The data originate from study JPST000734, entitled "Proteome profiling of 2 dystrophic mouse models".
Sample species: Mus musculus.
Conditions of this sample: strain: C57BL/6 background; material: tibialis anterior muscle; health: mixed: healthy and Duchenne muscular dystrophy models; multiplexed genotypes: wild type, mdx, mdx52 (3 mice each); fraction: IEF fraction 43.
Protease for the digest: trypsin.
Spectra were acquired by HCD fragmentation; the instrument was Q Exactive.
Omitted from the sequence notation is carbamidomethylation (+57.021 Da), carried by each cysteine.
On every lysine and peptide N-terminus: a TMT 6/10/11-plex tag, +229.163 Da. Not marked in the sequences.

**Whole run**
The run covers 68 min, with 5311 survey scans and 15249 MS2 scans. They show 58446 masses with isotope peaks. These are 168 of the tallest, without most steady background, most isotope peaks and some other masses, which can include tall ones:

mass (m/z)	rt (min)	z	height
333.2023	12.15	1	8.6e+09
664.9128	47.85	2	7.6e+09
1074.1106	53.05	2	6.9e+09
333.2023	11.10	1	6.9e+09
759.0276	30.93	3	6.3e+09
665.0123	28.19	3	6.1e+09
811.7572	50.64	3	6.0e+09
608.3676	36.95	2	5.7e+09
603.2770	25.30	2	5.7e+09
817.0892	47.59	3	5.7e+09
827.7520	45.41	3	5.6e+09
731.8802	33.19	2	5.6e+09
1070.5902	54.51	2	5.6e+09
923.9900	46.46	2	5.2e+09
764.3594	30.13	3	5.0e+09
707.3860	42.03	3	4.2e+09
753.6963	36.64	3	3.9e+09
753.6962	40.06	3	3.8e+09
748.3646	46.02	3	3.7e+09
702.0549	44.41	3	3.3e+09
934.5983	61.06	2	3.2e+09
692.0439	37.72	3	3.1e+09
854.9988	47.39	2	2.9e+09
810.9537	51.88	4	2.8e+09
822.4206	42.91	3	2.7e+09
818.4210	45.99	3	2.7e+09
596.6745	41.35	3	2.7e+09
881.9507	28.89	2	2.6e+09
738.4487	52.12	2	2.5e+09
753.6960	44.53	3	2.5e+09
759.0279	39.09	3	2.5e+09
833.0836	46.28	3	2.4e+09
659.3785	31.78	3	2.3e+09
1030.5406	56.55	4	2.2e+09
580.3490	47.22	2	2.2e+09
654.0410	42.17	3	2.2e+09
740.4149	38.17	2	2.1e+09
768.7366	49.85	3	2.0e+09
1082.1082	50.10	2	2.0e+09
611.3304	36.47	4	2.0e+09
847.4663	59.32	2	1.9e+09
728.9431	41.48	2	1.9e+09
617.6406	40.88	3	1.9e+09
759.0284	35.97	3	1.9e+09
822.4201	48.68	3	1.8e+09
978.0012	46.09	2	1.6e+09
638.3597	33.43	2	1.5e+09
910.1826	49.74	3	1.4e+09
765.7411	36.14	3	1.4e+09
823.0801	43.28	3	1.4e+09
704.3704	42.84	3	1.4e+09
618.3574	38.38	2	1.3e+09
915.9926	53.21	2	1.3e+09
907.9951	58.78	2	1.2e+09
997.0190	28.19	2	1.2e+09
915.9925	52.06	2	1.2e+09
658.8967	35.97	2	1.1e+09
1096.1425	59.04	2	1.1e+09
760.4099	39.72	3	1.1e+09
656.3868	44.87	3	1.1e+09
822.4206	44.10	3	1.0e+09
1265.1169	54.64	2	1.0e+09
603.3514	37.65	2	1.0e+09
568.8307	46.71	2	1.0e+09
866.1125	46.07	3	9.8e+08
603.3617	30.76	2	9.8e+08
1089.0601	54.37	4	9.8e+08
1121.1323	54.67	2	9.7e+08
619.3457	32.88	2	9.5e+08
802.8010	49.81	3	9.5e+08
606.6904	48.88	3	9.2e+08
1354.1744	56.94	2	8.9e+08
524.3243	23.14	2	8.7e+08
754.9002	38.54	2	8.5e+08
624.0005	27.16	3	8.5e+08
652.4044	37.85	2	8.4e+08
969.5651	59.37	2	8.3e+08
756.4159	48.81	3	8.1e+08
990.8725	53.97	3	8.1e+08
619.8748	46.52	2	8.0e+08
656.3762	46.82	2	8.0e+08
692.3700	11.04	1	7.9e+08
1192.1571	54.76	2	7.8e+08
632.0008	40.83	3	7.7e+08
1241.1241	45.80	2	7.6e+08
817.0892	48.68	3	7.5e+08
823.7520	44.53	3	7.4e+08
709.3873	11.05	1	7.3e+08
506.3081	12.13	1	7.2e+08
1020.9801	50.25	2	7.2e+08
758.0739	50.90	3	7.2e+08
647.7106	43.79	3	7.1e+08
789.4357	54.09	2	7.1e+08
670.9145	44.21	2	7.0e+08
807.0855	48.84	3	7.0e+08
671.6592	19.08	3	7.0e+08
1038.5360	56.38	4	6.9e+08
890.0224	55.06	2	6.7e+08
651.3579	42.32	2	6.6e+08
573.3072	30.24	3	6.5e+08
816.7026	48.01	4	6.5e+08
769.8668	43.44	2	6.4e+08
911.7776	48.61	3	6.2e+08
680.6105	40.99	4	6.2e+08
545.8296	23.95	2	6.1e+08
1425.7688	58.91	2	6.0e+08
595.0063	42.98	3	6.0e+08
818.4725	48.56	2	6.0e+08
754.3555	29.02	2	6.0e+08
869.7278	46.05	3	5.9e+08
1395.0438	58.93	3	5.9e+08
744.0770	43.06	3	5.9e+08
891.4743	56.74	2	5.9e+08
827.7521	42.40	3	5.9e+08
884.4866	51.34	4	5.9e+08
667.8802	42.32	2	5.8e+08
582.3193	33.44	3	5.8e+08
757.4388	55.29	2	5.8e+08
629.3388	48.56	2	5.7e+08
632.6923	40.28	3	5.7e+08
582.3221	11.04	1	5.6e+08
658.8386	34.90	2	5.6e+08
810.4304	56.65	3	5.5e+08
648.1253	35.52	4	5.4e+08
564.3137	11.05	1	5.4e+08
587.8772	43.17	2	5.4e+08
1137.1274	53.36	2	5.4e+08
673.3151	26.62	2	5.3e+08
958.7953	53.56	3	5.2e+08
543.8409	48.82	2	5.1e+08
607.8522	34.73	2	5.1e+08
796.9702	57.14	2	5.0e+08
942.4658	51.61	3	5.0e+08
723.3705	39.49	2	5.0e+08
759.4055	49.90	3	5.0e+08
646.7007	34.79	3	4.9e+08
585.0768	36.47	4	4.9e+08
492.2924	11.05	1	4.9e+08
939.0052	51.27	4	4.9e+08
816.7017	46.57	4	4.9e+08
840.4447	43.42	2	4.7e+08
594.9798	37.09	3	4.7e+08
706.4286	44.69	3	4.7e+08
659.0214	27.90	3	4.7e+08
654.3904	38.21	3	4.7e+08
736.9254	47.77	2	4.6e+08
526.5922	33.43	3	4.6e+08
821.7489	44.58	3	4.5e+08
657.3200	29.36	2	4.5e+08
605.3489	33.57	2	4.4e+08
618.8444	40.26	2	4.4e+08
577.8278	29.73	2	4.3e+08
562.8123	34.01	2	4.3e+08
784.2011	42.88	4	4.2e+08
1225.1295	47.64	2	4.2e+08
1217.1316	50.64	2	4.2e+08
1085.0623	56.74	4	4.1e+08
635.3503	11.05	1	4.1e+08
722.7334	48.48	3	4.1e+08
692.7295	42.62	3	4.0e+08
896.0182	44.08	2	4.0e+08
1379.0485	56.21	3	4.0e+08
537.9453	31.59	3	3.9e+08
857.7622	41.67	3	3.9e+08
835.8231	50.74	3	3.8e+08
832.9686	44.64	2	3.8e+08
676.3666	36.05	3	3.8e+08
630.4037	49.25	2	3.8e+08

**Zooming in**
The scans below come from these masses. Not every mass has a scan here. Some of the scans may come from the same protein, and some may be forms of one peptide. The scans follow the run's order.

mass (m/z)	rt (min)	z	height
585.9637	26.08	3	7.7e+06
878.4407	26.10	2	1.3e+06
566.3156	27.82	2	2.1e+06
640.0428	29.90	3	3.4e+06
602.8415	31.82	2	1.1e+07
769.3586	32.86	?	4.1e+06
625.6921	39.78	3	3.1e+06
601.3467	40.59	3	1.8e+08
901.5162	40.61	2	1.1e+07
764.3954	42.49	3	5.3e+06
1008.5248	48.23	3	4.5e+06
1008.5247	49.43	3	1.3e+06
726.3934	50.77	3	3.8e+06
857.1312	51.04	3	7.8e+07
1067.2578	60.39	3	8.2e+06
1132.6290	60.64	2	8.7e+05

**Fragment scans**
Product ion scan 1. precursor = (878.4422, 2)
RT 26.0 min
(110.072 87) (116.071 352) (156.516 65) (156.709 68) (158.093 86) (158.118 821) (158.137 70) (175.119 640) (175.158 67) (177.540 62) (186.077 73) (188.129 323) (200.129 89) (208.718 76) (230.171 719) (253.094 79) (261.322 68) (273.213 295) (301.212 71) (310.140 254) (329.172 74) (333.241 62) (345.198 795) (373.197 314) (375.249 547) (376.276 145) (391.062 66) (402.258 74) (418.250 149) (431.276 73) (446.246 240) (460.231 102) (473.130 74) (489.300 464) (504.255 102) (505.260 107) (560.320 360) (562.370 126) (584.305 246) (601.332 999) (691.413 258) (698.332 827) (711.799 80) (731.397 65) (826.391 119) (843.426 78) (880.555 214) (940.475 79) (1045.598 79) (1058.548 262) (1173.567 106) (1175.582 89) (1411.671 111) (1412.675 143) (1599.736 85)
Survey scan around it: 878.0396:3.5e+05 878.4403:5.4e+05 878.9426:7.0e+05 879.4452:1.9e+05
Ranking:
#1 DTHDQLSEPSE[Methyl]VR [0.85]
From: Plectin (Plec, Q9QXS1)
Ion assignments:
* 110.072 = imm H
* 158.093 = y(1)-NH3
* 175.119 = y(1)
* 230.171 = whole tag
* 345.198 = b(1)
* 418.250 = a(2)
* 446.246 = b(2)
* 584.305 = y(5)-NH3
* 601.332 = y(5)
* 698.332 = b(4)
* 826.391 = b(5)
* 1058.548 = y(9)
* 1173.567 = y(10)

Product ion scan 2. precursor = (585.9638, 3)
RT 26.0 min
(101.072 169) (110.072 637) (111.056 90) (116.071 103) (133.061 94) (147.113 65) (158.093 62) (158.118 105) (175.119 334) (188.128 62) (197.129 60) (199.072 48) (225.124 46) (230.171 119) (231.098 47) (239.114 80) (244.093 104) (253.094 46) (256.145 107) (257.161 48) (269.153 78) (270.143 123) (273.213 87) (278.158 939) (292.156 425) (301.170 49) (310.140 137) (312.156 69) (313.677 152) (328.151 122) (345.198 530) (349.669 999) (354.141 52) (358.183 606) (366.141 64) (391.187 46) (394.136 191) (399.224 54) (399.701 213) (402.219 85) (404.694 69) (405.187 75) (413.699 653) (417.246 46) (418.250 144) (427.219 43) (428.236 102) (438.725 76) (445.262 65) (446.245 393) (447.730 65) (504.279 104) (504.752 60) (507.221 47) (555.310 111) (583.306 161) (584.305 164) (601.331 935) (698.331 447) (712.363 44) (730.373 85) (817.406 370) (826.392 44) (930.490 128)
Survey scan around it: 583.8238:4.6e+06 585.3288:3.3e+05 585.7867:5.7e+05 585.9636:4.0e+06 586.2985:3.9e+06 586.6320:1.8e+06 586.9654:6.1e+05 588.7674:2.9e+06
The same neutral mass as scan 1, in a different charge state and at about the same time. Shared peaks include that scan's b(1), b(2), b(4), b(5), y(1) and y(5).
Ranking:
#1 DTHDQLSEPSE[Methyl]VR [0.90]
From: Plectin (Plec, Q9QXS1)
Ion assignments:
* 101.072 = imm Q
* 110.072 = imm H
* 158.093 = y(1)-NH3
* 175.119 = y(1)
* 230.171 = whole tag
* 231.098 = internal SE[Methyl]
* 239.114 = internal TH
* 244.093 = internal DQ
* 253.094 = internal HD
* 257.161 = y(2)-NH3
* 292.156 = b(3) 2+
* 301.170 = y(5) 2+
* 310.140 = internal PSE[Methyl]-H2O
* 328.151 = internal PSE[Methyl]
* 345.198 = b(1)
* 349.669 = b(4) 2+
* 354.141 = internal THD
* 404.694 = b(5)-H2O 2+
* 405.187 = b(5)-NH3 2+
* 413.699 = b(5) 2+
* 417.246 = y(3)
* 418.250 = a(2)
* 427.219 = internal LSEP
* 428.236 = b(2)-H2O
* 446.245 = b(2)
* 504.279 = y(4)
* 504.752 = b(7)-H2O 2+
* 555.310 = a(3)
* 583.306 = b(3)
* 584.305 = y(5)-NH3
* 601.331 = y(5)
* 698.331 = b(4)
* 712.363 = y(6)-H2O
* 730.373 = y(6)
* 817.406 = y(7)
* 826.392 = b(5)
* 930.490 = y(8)

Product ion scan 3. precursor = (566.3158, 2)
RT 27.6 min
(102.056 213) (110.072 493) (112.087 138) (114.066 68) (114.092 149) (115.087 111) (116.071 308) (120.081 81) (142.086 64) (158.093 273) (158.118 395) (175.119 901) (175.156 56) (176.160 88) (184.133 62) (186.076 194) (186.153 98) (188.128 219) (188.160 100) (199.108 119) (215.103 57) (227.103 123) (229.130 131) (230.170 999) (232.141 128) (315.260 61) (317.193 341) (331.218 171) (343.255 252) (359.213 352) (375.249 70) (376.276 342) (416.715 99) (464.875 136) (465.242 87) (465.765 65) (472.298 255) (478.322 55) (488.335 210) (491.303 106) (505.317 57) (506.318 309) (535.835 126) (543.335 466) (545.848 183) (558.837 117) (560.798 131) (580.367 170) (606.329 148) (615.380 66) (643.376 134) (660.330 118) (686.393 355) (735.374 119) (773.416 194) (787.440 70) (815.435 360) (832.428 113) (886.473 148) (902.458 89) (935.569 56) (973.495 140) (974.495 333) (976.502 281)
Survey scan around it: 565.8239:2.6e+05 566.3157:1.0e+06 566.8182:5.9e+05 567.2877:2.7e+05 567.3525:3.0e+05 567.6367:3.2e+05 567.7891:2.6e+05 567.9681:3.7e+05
Ranking:
#1 ELAE[Methyl]EAAR [0.85]
From: Plectin (Plec, Q9QXS1)
Ion assignments:
* 102.056 = imm E
* 112.087 = imm R-NH3
* 158.093 = y(1)-NH3
* 175.119 = y(1)
* 229.130 = y(2)-NH3
* 230.170 = whole tag
* 317.193 = y(3)
* 331.218 = a(1)
* 359.213 = b(1)
* 472.298 = b(2)
* 543.335 = b(3)
* 660.330 = y(6)
* 686.393 = b(4)
* 773.416 = y(7)
* 787.440 = a(5)
* 815.435 = b(5)
* 886.473 = b(6)

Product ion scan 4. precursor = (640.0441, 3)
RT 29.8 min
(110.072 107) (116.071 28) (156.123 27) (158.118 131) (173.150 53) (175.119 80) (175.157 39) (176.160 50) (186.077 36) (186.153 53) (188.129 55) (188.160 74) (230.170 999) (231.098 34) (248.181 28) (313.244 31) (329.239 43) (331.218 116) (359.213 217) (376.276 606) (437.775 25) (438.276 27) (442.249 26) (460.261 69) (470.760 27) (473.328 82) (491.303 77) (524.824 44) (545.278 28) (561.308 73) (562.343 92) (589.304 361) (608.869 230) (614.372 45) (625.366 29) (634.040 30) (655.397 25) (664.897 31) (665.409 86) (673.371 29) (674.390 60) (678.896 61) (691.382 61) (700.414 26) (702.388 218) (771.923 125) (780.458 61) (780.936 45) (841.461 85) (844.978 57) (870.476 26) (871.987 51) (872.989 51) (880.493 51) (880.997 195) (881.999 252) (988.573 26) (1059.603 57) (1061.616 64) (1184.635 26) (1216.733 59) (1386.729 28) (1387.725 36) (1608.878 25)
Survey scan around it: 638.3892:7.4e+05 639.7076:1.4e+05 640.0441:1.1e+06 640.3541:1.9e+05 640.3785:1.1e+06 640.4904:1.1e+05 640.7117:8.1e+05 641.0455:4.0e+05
Ranking:
#1 ETELPAKEADK [0.99]
From: Plectin (Plec, Q9QXS1)
Ion assignments:
* 230.170 = whole tag
* 231.098 = internal TE
* 331.218 = a(1)
* 359.213 = b(1)
* 376.276 = y(1)
* 442.249 = b(2)-H2O
* 460.261 = b(2)
* 491.303 = y(2)
* 524.824 = y(5) 2+
* 561.308 = a(3)
* 562.343 = y(3)
* 589.304 = b(3)
* 608.869 = y(7) 2+
* 614.372 = b(7) 2+
* 634.040 = precursor-H2O 3+
* 655.397 = internal PAKE
* 665.409 = y(8) 2+
* 673.371 = y(4)-H2O
* 674.390 = a(4)
* 678.896 = b(8) 2+
* 691.382 = y(4)
* 702.388 = b(4)
* 771.923 = b(10) 2+
* 780.458 = y(10) 2+
* 841.461 = internal PAKEAD
* 870.476 = b(6)
* 1216.733 = y(7)

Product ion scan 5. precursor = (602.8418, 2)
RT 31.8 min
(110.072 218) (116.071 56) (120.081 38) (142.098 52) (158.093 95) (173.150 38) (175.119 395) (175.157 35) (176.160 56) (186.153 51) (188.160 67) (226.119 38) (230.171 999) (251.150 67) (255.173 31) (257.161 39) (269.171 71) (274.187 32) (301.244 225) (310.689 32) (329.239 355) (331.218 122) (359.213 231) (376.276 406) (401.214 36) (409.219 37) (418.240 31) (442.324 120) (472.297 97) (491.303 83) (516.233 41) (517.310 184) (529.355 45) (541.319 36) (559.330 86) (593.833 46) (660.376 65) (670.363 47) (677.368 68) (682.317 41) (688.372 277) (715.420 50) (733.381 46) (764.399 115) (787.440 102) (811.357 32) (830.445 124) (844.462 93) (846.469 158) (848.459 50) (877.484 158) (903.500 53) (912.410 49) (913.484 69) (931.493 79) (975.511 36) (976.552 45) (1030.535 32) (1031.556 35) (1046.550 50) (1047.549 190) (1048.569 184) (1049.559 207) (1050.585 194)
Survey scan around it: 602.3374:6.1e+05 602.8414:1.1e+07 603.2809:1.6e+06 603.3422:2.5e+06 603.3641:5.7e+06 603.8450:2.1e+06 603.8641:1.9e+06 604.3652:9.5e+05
Ranking:
#1 ELSEVGSVR [0.99]
From: Plectin (Plec, Q9QXS1)
Ion assignments:
* 158.093 = y(1)-NH3
* 175.119 = y(1)
* 230.171 = whole tag
* 257.161 = y(2)-NH3
* 274.187 = y(2)
* 331.218 = a(1)
* 359.213 = b(1)
* 401.214 = y(4)-NH3
* 418.240 = y(4)
* 472.297 = b(2)
* 517.310 = y(5)
* 541.319 = b(3)-H2O
* 559.330 = b(3)
* 593.833 = precursor-H2O 2+
* 660.376 = a(4)
* 670.363 = b(4)-H2O
* 688.372 = b(4)
* 733.381 = y(7)
* 787.440 = b(5)
* 844.462 = b(6)
* 846.469 = y(8)
* 903.500 = a(7)
* 913.484 = b(7)-H2O
* 931.493 = b(7)
Apparently also in the isolation window: VLSGEDK (2+), giving y(1) 376.276, b(2) 442.324, y(2) 491.303, b(3) 529.355, y(4) 677.368, b(5) 715.420, y(5) 764.399, b(6) 830.445, y(6) 877.484

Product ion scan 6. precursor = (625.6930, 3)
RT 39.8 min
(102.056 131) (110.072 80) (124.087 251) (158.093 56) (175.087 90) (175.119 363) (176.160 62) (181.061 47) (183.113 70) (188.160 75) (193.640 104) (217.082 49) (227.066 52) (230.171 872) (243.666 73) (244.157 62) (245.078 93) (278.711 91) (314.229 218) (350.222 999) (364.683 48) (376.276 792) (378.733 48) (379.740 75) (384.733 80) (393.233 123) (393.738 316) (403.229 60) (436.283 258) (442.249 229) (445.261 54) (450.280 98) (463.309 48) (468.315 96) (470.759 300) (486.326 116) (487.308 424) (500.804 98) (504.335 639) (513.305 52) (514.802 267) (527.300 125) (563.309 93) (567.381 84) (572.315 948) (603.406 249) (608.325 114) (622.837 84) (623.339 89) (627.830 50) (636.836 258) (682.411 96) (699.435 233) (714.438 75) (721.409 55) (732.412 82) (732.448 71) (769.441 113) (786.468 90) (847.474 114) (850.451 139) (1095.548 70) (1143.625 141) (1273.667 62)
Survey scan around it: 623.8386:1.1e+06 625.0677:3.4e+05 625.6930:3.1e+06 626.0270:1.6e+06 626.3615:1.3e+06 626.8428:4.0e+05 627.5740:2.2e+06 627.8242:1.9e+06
Ranking:
#1 RVVDSIEDEVQK [0.99]
From: Phenylalanine--tRNA ligase alpha subunit (Farsa, Q8C0C7)
Ion assignments:
* 102.056 = imm E
* 193.640 = b(1) 2+
* 217.082 = internal ED-CO
* 227.066 = internal ED-H2O
* 230.171 = whole tag
* 244.157 = y(2)-NH3 2+
* 245.078 = internal ED
* 350.222 = b(4) 2+
* 376.276 = y(1)
* 384.733 = b(5)-H2O 2+
* 393.738 = b(5) 2+
* 450.280 = b(6) 2+
* 468.315 = b(2)-NH3
* 486.326 = y(2)-H2O
* 487.308 = y(2)-NH3
* 504.335 = y(2)
* 514.802 = b(7) 2+
* 563.309 = b(8)-H2O 2+
* 567.381 = b(3)-NH3
* 572.315 = b(8) 2+
* 603.406 = y(3)
* 627.830 = b(9)-H2O 2+
* 636.836 = b(9) 2+
* 682.411 = b(4)-NH3
* 699.435 = b(4)
* 714.438 = y(4)-H2O
* 732.448 = y(4)
* 769.441 = b(5)-NH3
* 786.468 = b(5)
* 847.474 = y(5)
* 1143.625 = b(8)

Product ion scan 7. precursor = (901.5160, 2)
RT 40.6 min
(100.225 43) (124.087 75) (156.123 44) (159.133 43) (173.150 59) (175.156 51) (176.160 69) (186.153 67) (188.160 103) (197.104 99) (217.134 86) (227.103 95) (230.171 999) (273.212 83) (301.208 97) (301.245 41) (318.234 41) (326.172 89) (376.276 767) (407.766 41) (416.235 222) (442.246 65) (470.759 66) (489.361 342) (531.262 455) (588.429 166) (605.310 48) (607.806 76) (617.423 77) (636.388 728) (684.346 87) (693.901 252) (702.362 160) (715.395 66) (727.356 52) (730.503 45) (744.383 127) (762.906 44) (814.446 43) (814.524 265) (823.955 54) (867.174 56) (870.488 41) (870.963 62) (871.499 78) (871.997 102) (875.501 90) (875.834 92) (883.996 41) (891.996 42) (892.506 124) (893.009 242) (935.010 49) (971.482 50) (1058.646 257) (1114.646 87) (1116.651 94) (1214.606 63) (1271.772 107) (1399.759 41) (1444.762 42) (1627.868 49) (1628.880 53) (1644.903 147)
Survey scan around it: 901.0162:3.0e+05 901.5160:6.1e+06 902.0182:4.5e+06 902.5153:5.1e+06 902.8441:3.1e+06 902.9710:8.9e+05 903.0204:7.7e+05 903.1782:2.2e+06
Ranking:
#1 ADDGRPFPQ[Deamidated]VIK [0.98]
From: Fructose-bisphosphate aldolase A (Aldoa, P05064)
Ion assignments:
* 227.103 = internal PQ[Deamidated]
* 230.171 = whole tag
* 273.212 = a(1)
* 301.208 = b(1)
* 326.172 = internal PQ[Deamidated]V
* 376.276 = y(1)
* 416.235 = b(2)
* 489.361 = y(2)
* 531.262 = b(3)
* 588.429 = y(3)
* 607.806 = b(9) 2+
* 636.388 = y(9) 2+
* 693.901 = y(10) 2+
* 727.356 = b(5)-NH3
* 744.383 = b(5)
* 814.524 = y(5)
* 892.506 = precursor-H2O 2+
* 893.009 = precursor-NH3 2+
* 971.482 = b(7)-NH3
* 1058.646 = y(7)
* 1214.606 = b(9)
* 1271.772 = y(9)

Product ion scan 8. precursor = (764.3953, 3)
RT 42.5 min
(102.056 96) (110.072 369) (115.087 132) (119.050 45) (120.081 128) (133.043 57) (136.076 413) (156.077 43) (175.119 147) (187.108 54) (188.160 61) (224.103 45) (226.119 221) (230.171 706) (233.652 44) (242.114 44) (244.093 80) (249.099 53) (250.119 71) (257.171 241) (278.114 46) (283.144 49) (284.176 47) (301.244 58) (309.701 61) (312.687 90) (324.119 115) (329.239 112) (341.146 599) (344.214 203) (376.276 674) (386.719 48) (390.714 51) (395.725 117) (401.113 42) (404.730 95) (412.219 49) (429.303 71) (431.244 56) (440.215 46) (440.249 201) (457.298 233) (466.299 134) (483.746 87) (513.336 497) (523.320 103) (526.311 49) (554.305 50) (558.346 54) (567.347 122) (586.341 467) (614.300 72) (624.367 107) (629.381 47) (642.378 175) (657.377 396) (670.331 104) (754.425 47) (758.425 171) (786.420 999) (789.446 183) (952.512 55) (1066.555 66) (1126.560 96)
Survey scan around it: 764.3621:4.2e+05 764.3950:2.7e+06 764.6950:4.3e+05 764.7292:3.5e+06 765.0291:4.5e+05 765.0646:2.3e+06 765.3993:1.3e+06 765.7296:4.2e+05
Ranking:
#1 NLEAEPQDVNYFEHK [0.99]
From: PDZ and LIM domain protein 3 (Pdlim3, A0A1B0GSX6)
Ion assignments:
* 102.056 = imm E
* 110.072 = imm H
* 120.081 = imm F
* 136.076 = imm Y
* 226.119 = internal PQ
* 230.171 = whole tag
* 244.093 = internal QD
* 250.119 = internal NY-CO
* 257.171 = y(2) 2+
* 278.114 = internal NY
* 312.687 = y(3)-H2O 2+
* 341.146 = internal PQD
* 344.214 = b(1)
* 376.276 = y(1)
* 429.303 = a(2)
* 440.215 = internal PQDV
* 457.298 = b(2)
* 513.336 = y(2)
* 558.346 = a(3)
* 586.341 = b(3)
* 624.367 = y(3)-H2O
* 629.381 = a(4)
* 642.378 = y(3)
* 657.377 = b(4)
* 758.425 = a(5)
* 786.420 = b(5)
* 789.446 = y(4)
* 952.512 = y(5)
* 1066.555 = y(6)
* 1126.560 = b(8)

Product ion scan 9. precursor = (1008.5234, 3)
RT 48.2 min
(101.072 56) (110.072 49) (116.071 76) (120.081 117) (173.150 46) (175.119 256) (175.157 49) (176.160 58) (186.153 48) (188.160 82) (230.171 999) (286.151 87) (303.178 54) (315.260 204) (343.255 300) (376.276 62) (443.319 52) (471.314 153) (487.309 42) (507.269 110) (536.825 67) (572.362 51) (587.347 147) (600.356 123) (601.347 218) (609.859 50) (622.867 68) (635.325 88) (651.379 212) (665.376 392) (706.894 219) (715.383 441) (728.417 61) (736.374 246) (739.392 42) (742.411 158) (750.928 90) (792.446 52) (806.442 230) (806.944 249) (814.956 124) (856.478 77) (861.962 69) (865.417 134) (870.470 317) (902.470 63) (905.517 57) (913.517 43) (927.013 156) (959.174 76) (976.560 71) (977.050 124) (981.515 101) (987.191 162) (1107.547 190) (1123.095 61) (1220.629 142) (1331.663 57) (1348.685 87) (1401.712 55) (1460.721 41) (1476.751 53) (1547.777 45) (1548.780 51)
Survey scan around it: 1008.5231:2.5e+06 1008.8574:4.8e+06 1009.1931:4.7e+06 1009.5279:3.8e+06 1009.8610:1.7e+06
Ranking:
#1 LQEDKEQM[Oxidation]AQQLVE[Methyl]ETQGFQR [0.85]
From: Plectin (Plec, Q9QXS1)
Ion assignments:
* 101.072 = imm Q
* 120.081 = imm F
* 175.119 = y(1)
* 230.171 = whole tag
* 286.151 = y(2)-NH3
* 303.178 = y(2)
* 315.260 = a(1)
* 343.255 = b(1)
* 443.319 = a(2)
* 471.314 = b(2)
* 487.309 = internal KE
* 507.269 = y(4)
* 536.825 = b(5) 2+
* 572.362 = a(3)
* 600.356 = b(3)
* 601.347 = b(6) 2+
* 635.325 = y(5)
* 665.376 = b(7) 2+
* 715.383 = b(4)
* 736.374 = y(6)
* 865.417 = y(7)
* 902.470 = b(11) 2+
* 987.191 = precursor-CH4SO 3+
* 1107.547 = y(9)
* 1220.629 = y(10)
* 1331.663 = y(11)-NH3
* 1348.685 = y(11)
* 1547.777 = y(13)
* 1548.780 = y(13) isotope

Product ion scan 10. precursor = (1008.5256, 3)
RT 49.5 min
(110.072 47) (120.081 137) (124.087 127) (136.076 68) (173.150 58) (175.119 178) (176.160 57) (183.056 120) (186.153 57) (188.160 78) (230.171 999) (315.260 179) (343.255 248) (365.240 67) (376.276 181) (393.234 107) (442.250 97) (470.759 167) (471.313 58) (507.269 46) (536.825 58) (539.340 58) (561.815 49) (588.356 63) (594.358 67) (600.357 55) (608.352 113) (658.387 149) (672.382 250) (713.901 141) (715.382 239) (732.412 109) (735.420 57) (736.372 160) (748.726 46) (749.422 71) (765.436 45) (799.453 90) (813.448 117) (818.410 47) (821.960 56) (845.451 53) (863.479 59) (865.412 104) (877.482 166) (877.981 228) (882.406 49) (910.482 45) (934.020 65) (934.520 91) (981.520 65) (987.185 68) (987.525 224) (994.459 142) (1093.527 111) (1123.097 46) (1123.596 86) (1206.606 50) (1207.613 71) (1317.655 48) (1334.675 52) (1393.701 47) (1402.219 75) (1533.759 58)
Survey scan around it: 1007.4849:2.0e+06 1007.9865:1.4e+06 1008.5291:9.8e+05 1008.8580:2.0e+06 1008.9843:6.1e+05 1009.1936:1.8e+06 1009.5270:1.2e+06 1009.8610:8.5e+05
The same precursor as scan 9. A modification may sit on another residue here, which would move the fragments between the two sites. Recurring here: that scan's b(2), b(3), b(4), b(5) 2+, y(1), y(4), y(6) and y(7).
Ranking:
#1 LQEDKE[Methyl]QM[Oxidation]AQQLVEETQGFQR [0.90]
From: Plectin (Plec, Q9QXS1)
Ion assignments:
* 120.081 = imm F
* 175.119 = y(1)
* 230.171 = whole tag
* 315.260 = a(1)
* 343.255 = b(1)
* 471.313 = b(2)
* 507.269 = y(4)
* 536.825 = b(5) 2+
* 600.357 = b(3)
* 608.352 = b(6) 2+
* 672.382 = b(7) 2+
* 715.382 = b(4)
* 736.372 = y(6)
* 845.451 = b(10) 2+
* 865.412 = y(7)
* 987.185 = precursor-CH4SO 3+
* 987.525 = precursor-CH4SO 3+ isotope
* 994.459 = y(8)
* 1093.527 = y(9)
* 1206.606 = y(10)
* 1207.613 = y(10) isotope
* 1317.655 = y(11)-NH3
* 1334.675 = y(11)
* 1533.759 = y(13)

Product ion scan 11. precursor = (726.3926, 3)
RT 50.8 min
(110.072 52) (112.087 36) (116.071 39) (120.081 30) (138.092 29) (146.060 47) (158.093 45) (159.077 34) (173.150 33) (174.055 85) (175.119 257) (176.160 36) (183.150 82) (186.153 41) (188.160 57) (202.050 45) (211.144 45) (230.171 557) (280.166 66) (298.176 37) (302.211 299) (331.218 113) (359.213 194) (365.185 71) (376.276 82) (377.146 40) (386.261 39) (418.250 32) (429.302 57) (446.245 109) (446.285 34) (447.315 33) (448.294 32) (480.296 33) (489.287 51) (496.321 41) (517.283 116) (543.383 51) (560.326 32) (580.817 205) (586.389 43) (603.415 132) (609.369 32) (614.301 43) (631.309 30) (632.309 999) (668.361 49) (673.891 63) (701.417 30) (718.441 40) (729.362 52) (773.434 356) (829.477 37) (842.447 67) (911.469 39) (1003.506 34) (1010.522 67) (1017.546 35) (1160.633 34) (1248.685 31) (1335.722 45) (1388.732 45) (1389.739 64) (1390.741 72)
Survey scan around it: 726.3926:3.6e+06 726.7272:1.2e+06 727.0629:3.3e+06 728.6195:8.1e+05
Ranking:
#1 ESADPLSAW[Dioxidation]LQDAKR [0.90]
From: Plectin (Plec, Q9QXS1)
Ion assignments:
* 112.087 = imm R-NH3
* 158.093 = y(1)-NH3
* 159.077 = internal SA
* 175.119 = y(1)
* 183.150 = internal PL-CO
* 211.144 = internal PL
* 230.171 = whole tag
* 280.166 = internal PLS-H2O
* 298.176 = internal PLS
* 302.211 = y(3) 2+
* 331.218 = a(1)
* 359.213 = b(1)
* 377.146 = internal SAW[Dioxidation]
* 418.250 = a(2)
* 429.302 = internal AK
* 446.245 = b(2)
* 480.296 = y(6) 2+
* 489.287 = a(3)
* 517.283 = b(3)
* 580.817 = y(7)-NH3 2+
* 586.389 = y(3)-NH3
* 603.415 = y(3)
* 614.301 = b(4)-H2O
* 632.309 = b(4)
* 668.361 = y(9) 2+
* 701.417 = y(4)-NH3
* 718.441 = y(4)
* 729.362 = b(5)
* 773.434 = y(11) 2+
* 829.477 = y(5)-NH3
* 842.447 = b(6)
* 911.469 = b(7)-H2O
* 1160.633 = y(7)-NH3
* 1248.685 = y(8)
* 1335.722 = y(9)

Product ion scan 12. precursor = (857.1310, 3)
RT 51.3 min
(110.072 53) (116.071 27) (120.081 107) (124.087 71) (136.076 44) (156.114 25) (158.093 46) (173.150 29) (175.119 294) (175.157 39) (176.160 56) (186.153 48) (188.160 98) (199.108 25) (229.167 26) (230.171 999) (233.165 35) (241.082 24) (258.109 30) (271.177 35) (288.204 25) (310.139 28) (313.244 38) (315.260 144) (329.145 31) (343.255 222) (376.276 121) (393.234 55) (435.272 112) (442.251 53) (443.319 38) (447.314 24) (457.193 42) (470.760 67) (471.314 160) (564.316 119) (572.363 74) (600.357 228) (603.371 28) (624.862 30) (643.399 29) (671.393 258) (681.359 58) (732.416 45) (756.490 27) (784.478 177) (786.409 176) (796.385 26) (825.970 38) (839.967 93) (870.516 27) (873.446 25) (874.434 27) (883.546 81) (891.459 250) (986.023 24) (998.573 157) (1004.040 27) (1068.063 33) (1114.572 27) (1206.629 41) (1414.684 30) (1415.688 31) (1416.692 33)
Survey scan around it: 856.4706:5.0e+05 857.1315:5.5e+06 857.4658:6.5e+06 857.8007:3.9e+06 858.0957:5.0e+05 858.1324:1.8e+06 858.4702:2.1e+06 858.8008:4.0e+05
Ranking:
#1 LQEALVDCYKPTEEFIR [0.99]
From: Protein phosphatase 1 regulatory subunit 14C (Ppp1r14c, Q8R4S0)
Ion assignments:
* 120.081 = imm F
* 136.076 = imm Y
* 158.093 = y(1)-NH3
* 175.119 = y(1)
* 199.108 = internal PT
* 230.171 = whole tag
* 258.109 = internal QE
* 271.177 = y(2)-NH3
* 288.204 = y(2)
* 315.260 = a(1)
* 329.145 = internal QEA
* 343.255 = b(1)
* 435.272 = y(3)
* 443.319 = a(2)
* 457.193 = internal PTEE
* 471.314 = b(2)
* 564.316 = y(4)
* 572.363 = a(3)
* 600.357 = b(3)
* 624.862 = y(8) 2+
* 643.399 = a(4)
* 671.393 = b(4)
* 681.359 = internal CYK
* 784.478 = b(5)
* 786.409 = y(10) 2+
* 796.385 = internal DCYK
* 839.967 = b(10) 2+
* 873.446 = y(7)-H2O
* 874.434 = y(7)-NH3
* 883.546 = b(6)
* 891.459 = y(7)
* 998.573 = b(7)
* 1068.063 = b(14) 2+

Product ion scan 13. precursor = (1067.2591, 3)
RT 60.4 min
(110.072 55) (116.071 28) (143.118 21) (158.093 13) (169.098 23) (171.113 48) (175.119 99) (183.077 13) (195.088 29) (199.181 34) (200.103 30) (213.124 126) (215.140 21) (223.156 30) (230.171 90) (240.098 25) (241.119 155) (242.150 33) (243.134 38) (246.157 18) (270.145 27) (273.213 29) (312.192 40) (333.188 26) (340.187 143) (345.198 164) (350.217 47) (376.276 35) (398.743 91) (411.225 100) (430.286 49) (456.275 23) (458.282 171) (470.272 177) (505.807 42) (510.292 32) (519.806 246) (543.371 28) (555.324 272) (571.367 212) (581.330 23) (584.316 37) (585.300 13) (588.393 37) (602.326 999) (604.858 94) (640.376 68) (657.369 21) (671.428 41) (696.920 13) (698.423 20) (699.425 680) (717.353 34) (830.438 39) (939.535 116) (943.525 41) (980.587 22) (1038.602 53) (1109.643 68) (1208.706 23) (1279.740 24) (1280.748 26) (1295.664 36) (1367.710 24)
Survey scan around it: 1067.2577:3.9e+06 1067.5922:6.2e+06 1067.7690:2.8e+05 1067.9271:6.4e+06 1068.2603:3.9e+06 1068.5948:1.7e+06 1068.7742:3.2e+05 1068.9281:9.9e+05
Ranking:
#1 DLLQPE[Methyl]VAVALLEAQAGTGHIIDPATSAR [0.90]
From: Plectin (Plec, Q9QXS1)
Ion assignments:
* 110.072 = imm H
* 143.118 = internal VA-CO
* 158.093 = y(1)-NH3
* 169.098 = internal PA
* 171.113 = internal VA
* 175.119 = y(1)
* 195.088 = internal GH
* 200.103 = internal AQ
* 213.124 = internal PE[Methyl]-CO
* 215.140 = internal E[Methyl]V-CO
* 230.171 = whole tag
* 241.119 = internal PE[Methyl]
* 242.150 = internal LQ
* 243.134 = internal E[Methyl]V
* 246.157 = y(2)
* 270.145 = internal PAT
* 333.188 = y(3)
* 340.187 = internal PE[Methyl]V
* 345.198 = b(1)
* 411.225 = internal PE[Methyl]VA
* 430.286 = a(2)
* 458.282 = b(2)
* 510.292 = internal PE[Methyl]VAV
* 543.371 = a(3)
* 571.367 = b(3)
* 581.330 = internal PE[Methyl]VAVA
* 584.316 = y(6)-H2O
* 585.300 = y(6)-NH3
* 602.326 = y(6)
* 671.428 = a(4)
* 699.425 = b(4)
* 717.353 = y(7)
* 830.438 = y(8)
* 939.535 = b(6)
* 943.525 = y(9)
* 1038.602 = b(7)
* 1109.643 = b(8)
* 1208.706 = b(9)
* 1279.740 = b(10)
* 1280.748 = b(10) isotope
* 1295.664 = y(13)

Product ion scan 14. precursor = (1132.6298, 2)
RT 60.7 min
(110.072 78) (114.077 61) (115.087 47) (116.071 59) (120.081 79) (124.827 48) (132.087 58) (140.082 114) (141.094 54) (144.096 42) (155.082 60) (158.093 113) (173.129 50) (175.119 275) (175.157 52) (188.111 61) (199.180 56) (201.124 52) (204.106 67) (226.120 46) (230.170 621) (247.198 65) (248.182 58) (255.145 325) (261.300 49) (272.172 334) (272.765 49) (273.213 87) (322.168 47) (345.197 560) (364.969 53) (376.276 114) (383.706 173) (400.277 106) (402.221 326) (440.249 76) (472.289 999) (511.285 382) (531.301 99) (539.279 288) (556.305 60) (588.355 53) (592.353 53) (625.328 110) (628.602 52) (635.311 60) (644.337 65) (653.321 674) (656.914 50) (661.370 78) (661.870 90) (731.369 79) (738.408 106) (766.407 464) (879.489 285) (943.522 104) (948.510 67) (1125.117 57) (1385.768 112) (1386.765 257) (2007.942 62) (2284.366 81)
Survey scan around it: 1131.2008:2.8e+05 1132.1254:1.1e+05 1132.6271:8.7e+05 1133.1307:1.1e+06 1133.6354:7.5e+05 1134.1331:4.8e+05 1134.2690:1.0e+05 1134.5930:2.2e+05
Ranking:
#1 DGHNLISLLEVLSGDSLPR [0.99]
From: Plectin (Plec, Q9QXS1)
Ion assignments:
* 110.072 = imm H
* 158.093 = y(1)-NH3
* 173.129 = internal IS-CO
* 175.119 = y(1)
* 201.124 = internal IS
* 230.170 = whole tag
* 255.145 = y(2)-NH3
* 272.172 = y(2)
* 345.197 = b(1)
* 402.221 = b(2)
* 472.289 = y(4)
* 511.285 = a(3)
* 539.279 = b(3)
* 625.328 = a(4)
* 635.311 = b(4)-H2O
* 644.337 = y(6)
* 653.321 = b(4)
* 661.370 = b(10) 2+
* 661.870 = b(10) 2+ isotope
* 731.369 = y(7)
* 738.408 = a(5)
* 766.407 = b(5)
* 879.489 = b(6)
* 943.522 = y(9)
* 948.510 = b(7)-H2O
* 1385.768 = y(13)

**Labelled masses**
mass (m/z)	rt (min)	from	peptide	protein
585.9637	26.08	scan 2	DTHDQLSEPSE[Methyl]VR	Plec
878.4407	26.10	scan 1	DTHDQLSEPSE[Methyl]VR	Plec
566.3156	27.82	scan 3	ELAE[Methyl]EAAR	Plec
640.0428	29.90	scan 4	ETELPAKEADK	Plec
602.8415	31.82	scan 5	ELSEVGSVR	Plec
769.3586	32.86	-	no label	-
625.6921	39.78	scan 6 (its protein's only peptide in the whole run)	RVVDSIEDEVQK	Farsa (rests on one peptide)
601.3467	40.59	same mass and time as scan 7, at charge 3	ADDGRPFPQ[Deamidated]VIK	Aldoa
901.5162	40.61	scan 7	ADDGRPFPQ[Deamidated]VIK	Aldoa
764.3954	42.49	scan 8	NLEAEPQDVNYFEHK	Pdlim3
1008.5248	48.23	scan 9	LQEDKEQM[Oxidation]AQQLVE[Methyl]ETQGFQR	Plec
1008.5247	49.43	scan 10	LQEDKE[Methyl]QM[Oxidation]AQQLVEETQGFQR	Plec
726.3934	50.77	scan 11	ESADPLSAW[Dioxidation]LQDAKR	Plec
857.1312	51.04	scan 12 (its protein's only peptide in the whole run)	LQEALVDCYKPTEEFIR	Ppp1r14c (rests on one peptide)
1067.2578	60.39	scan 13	DLLQPE[Methyl]VAVALLEAQAGTGHIIDPATSAR	Plec
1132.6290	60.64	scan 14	DGHNLISLLEVLSGDSLPR	Plec

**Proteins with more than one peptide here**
- Scans 1, 2, 3, 4, 5, 9, 10, 11, 13 and 14: 8 peptides of Plectin (Plec, Q9QXS1). These scans cover residues 220-238, 474-484, 1359-1373, 1943-1950, 2491-2511, 3191-3219, 3484-3492 and 3976-3988 of its 4691 residues.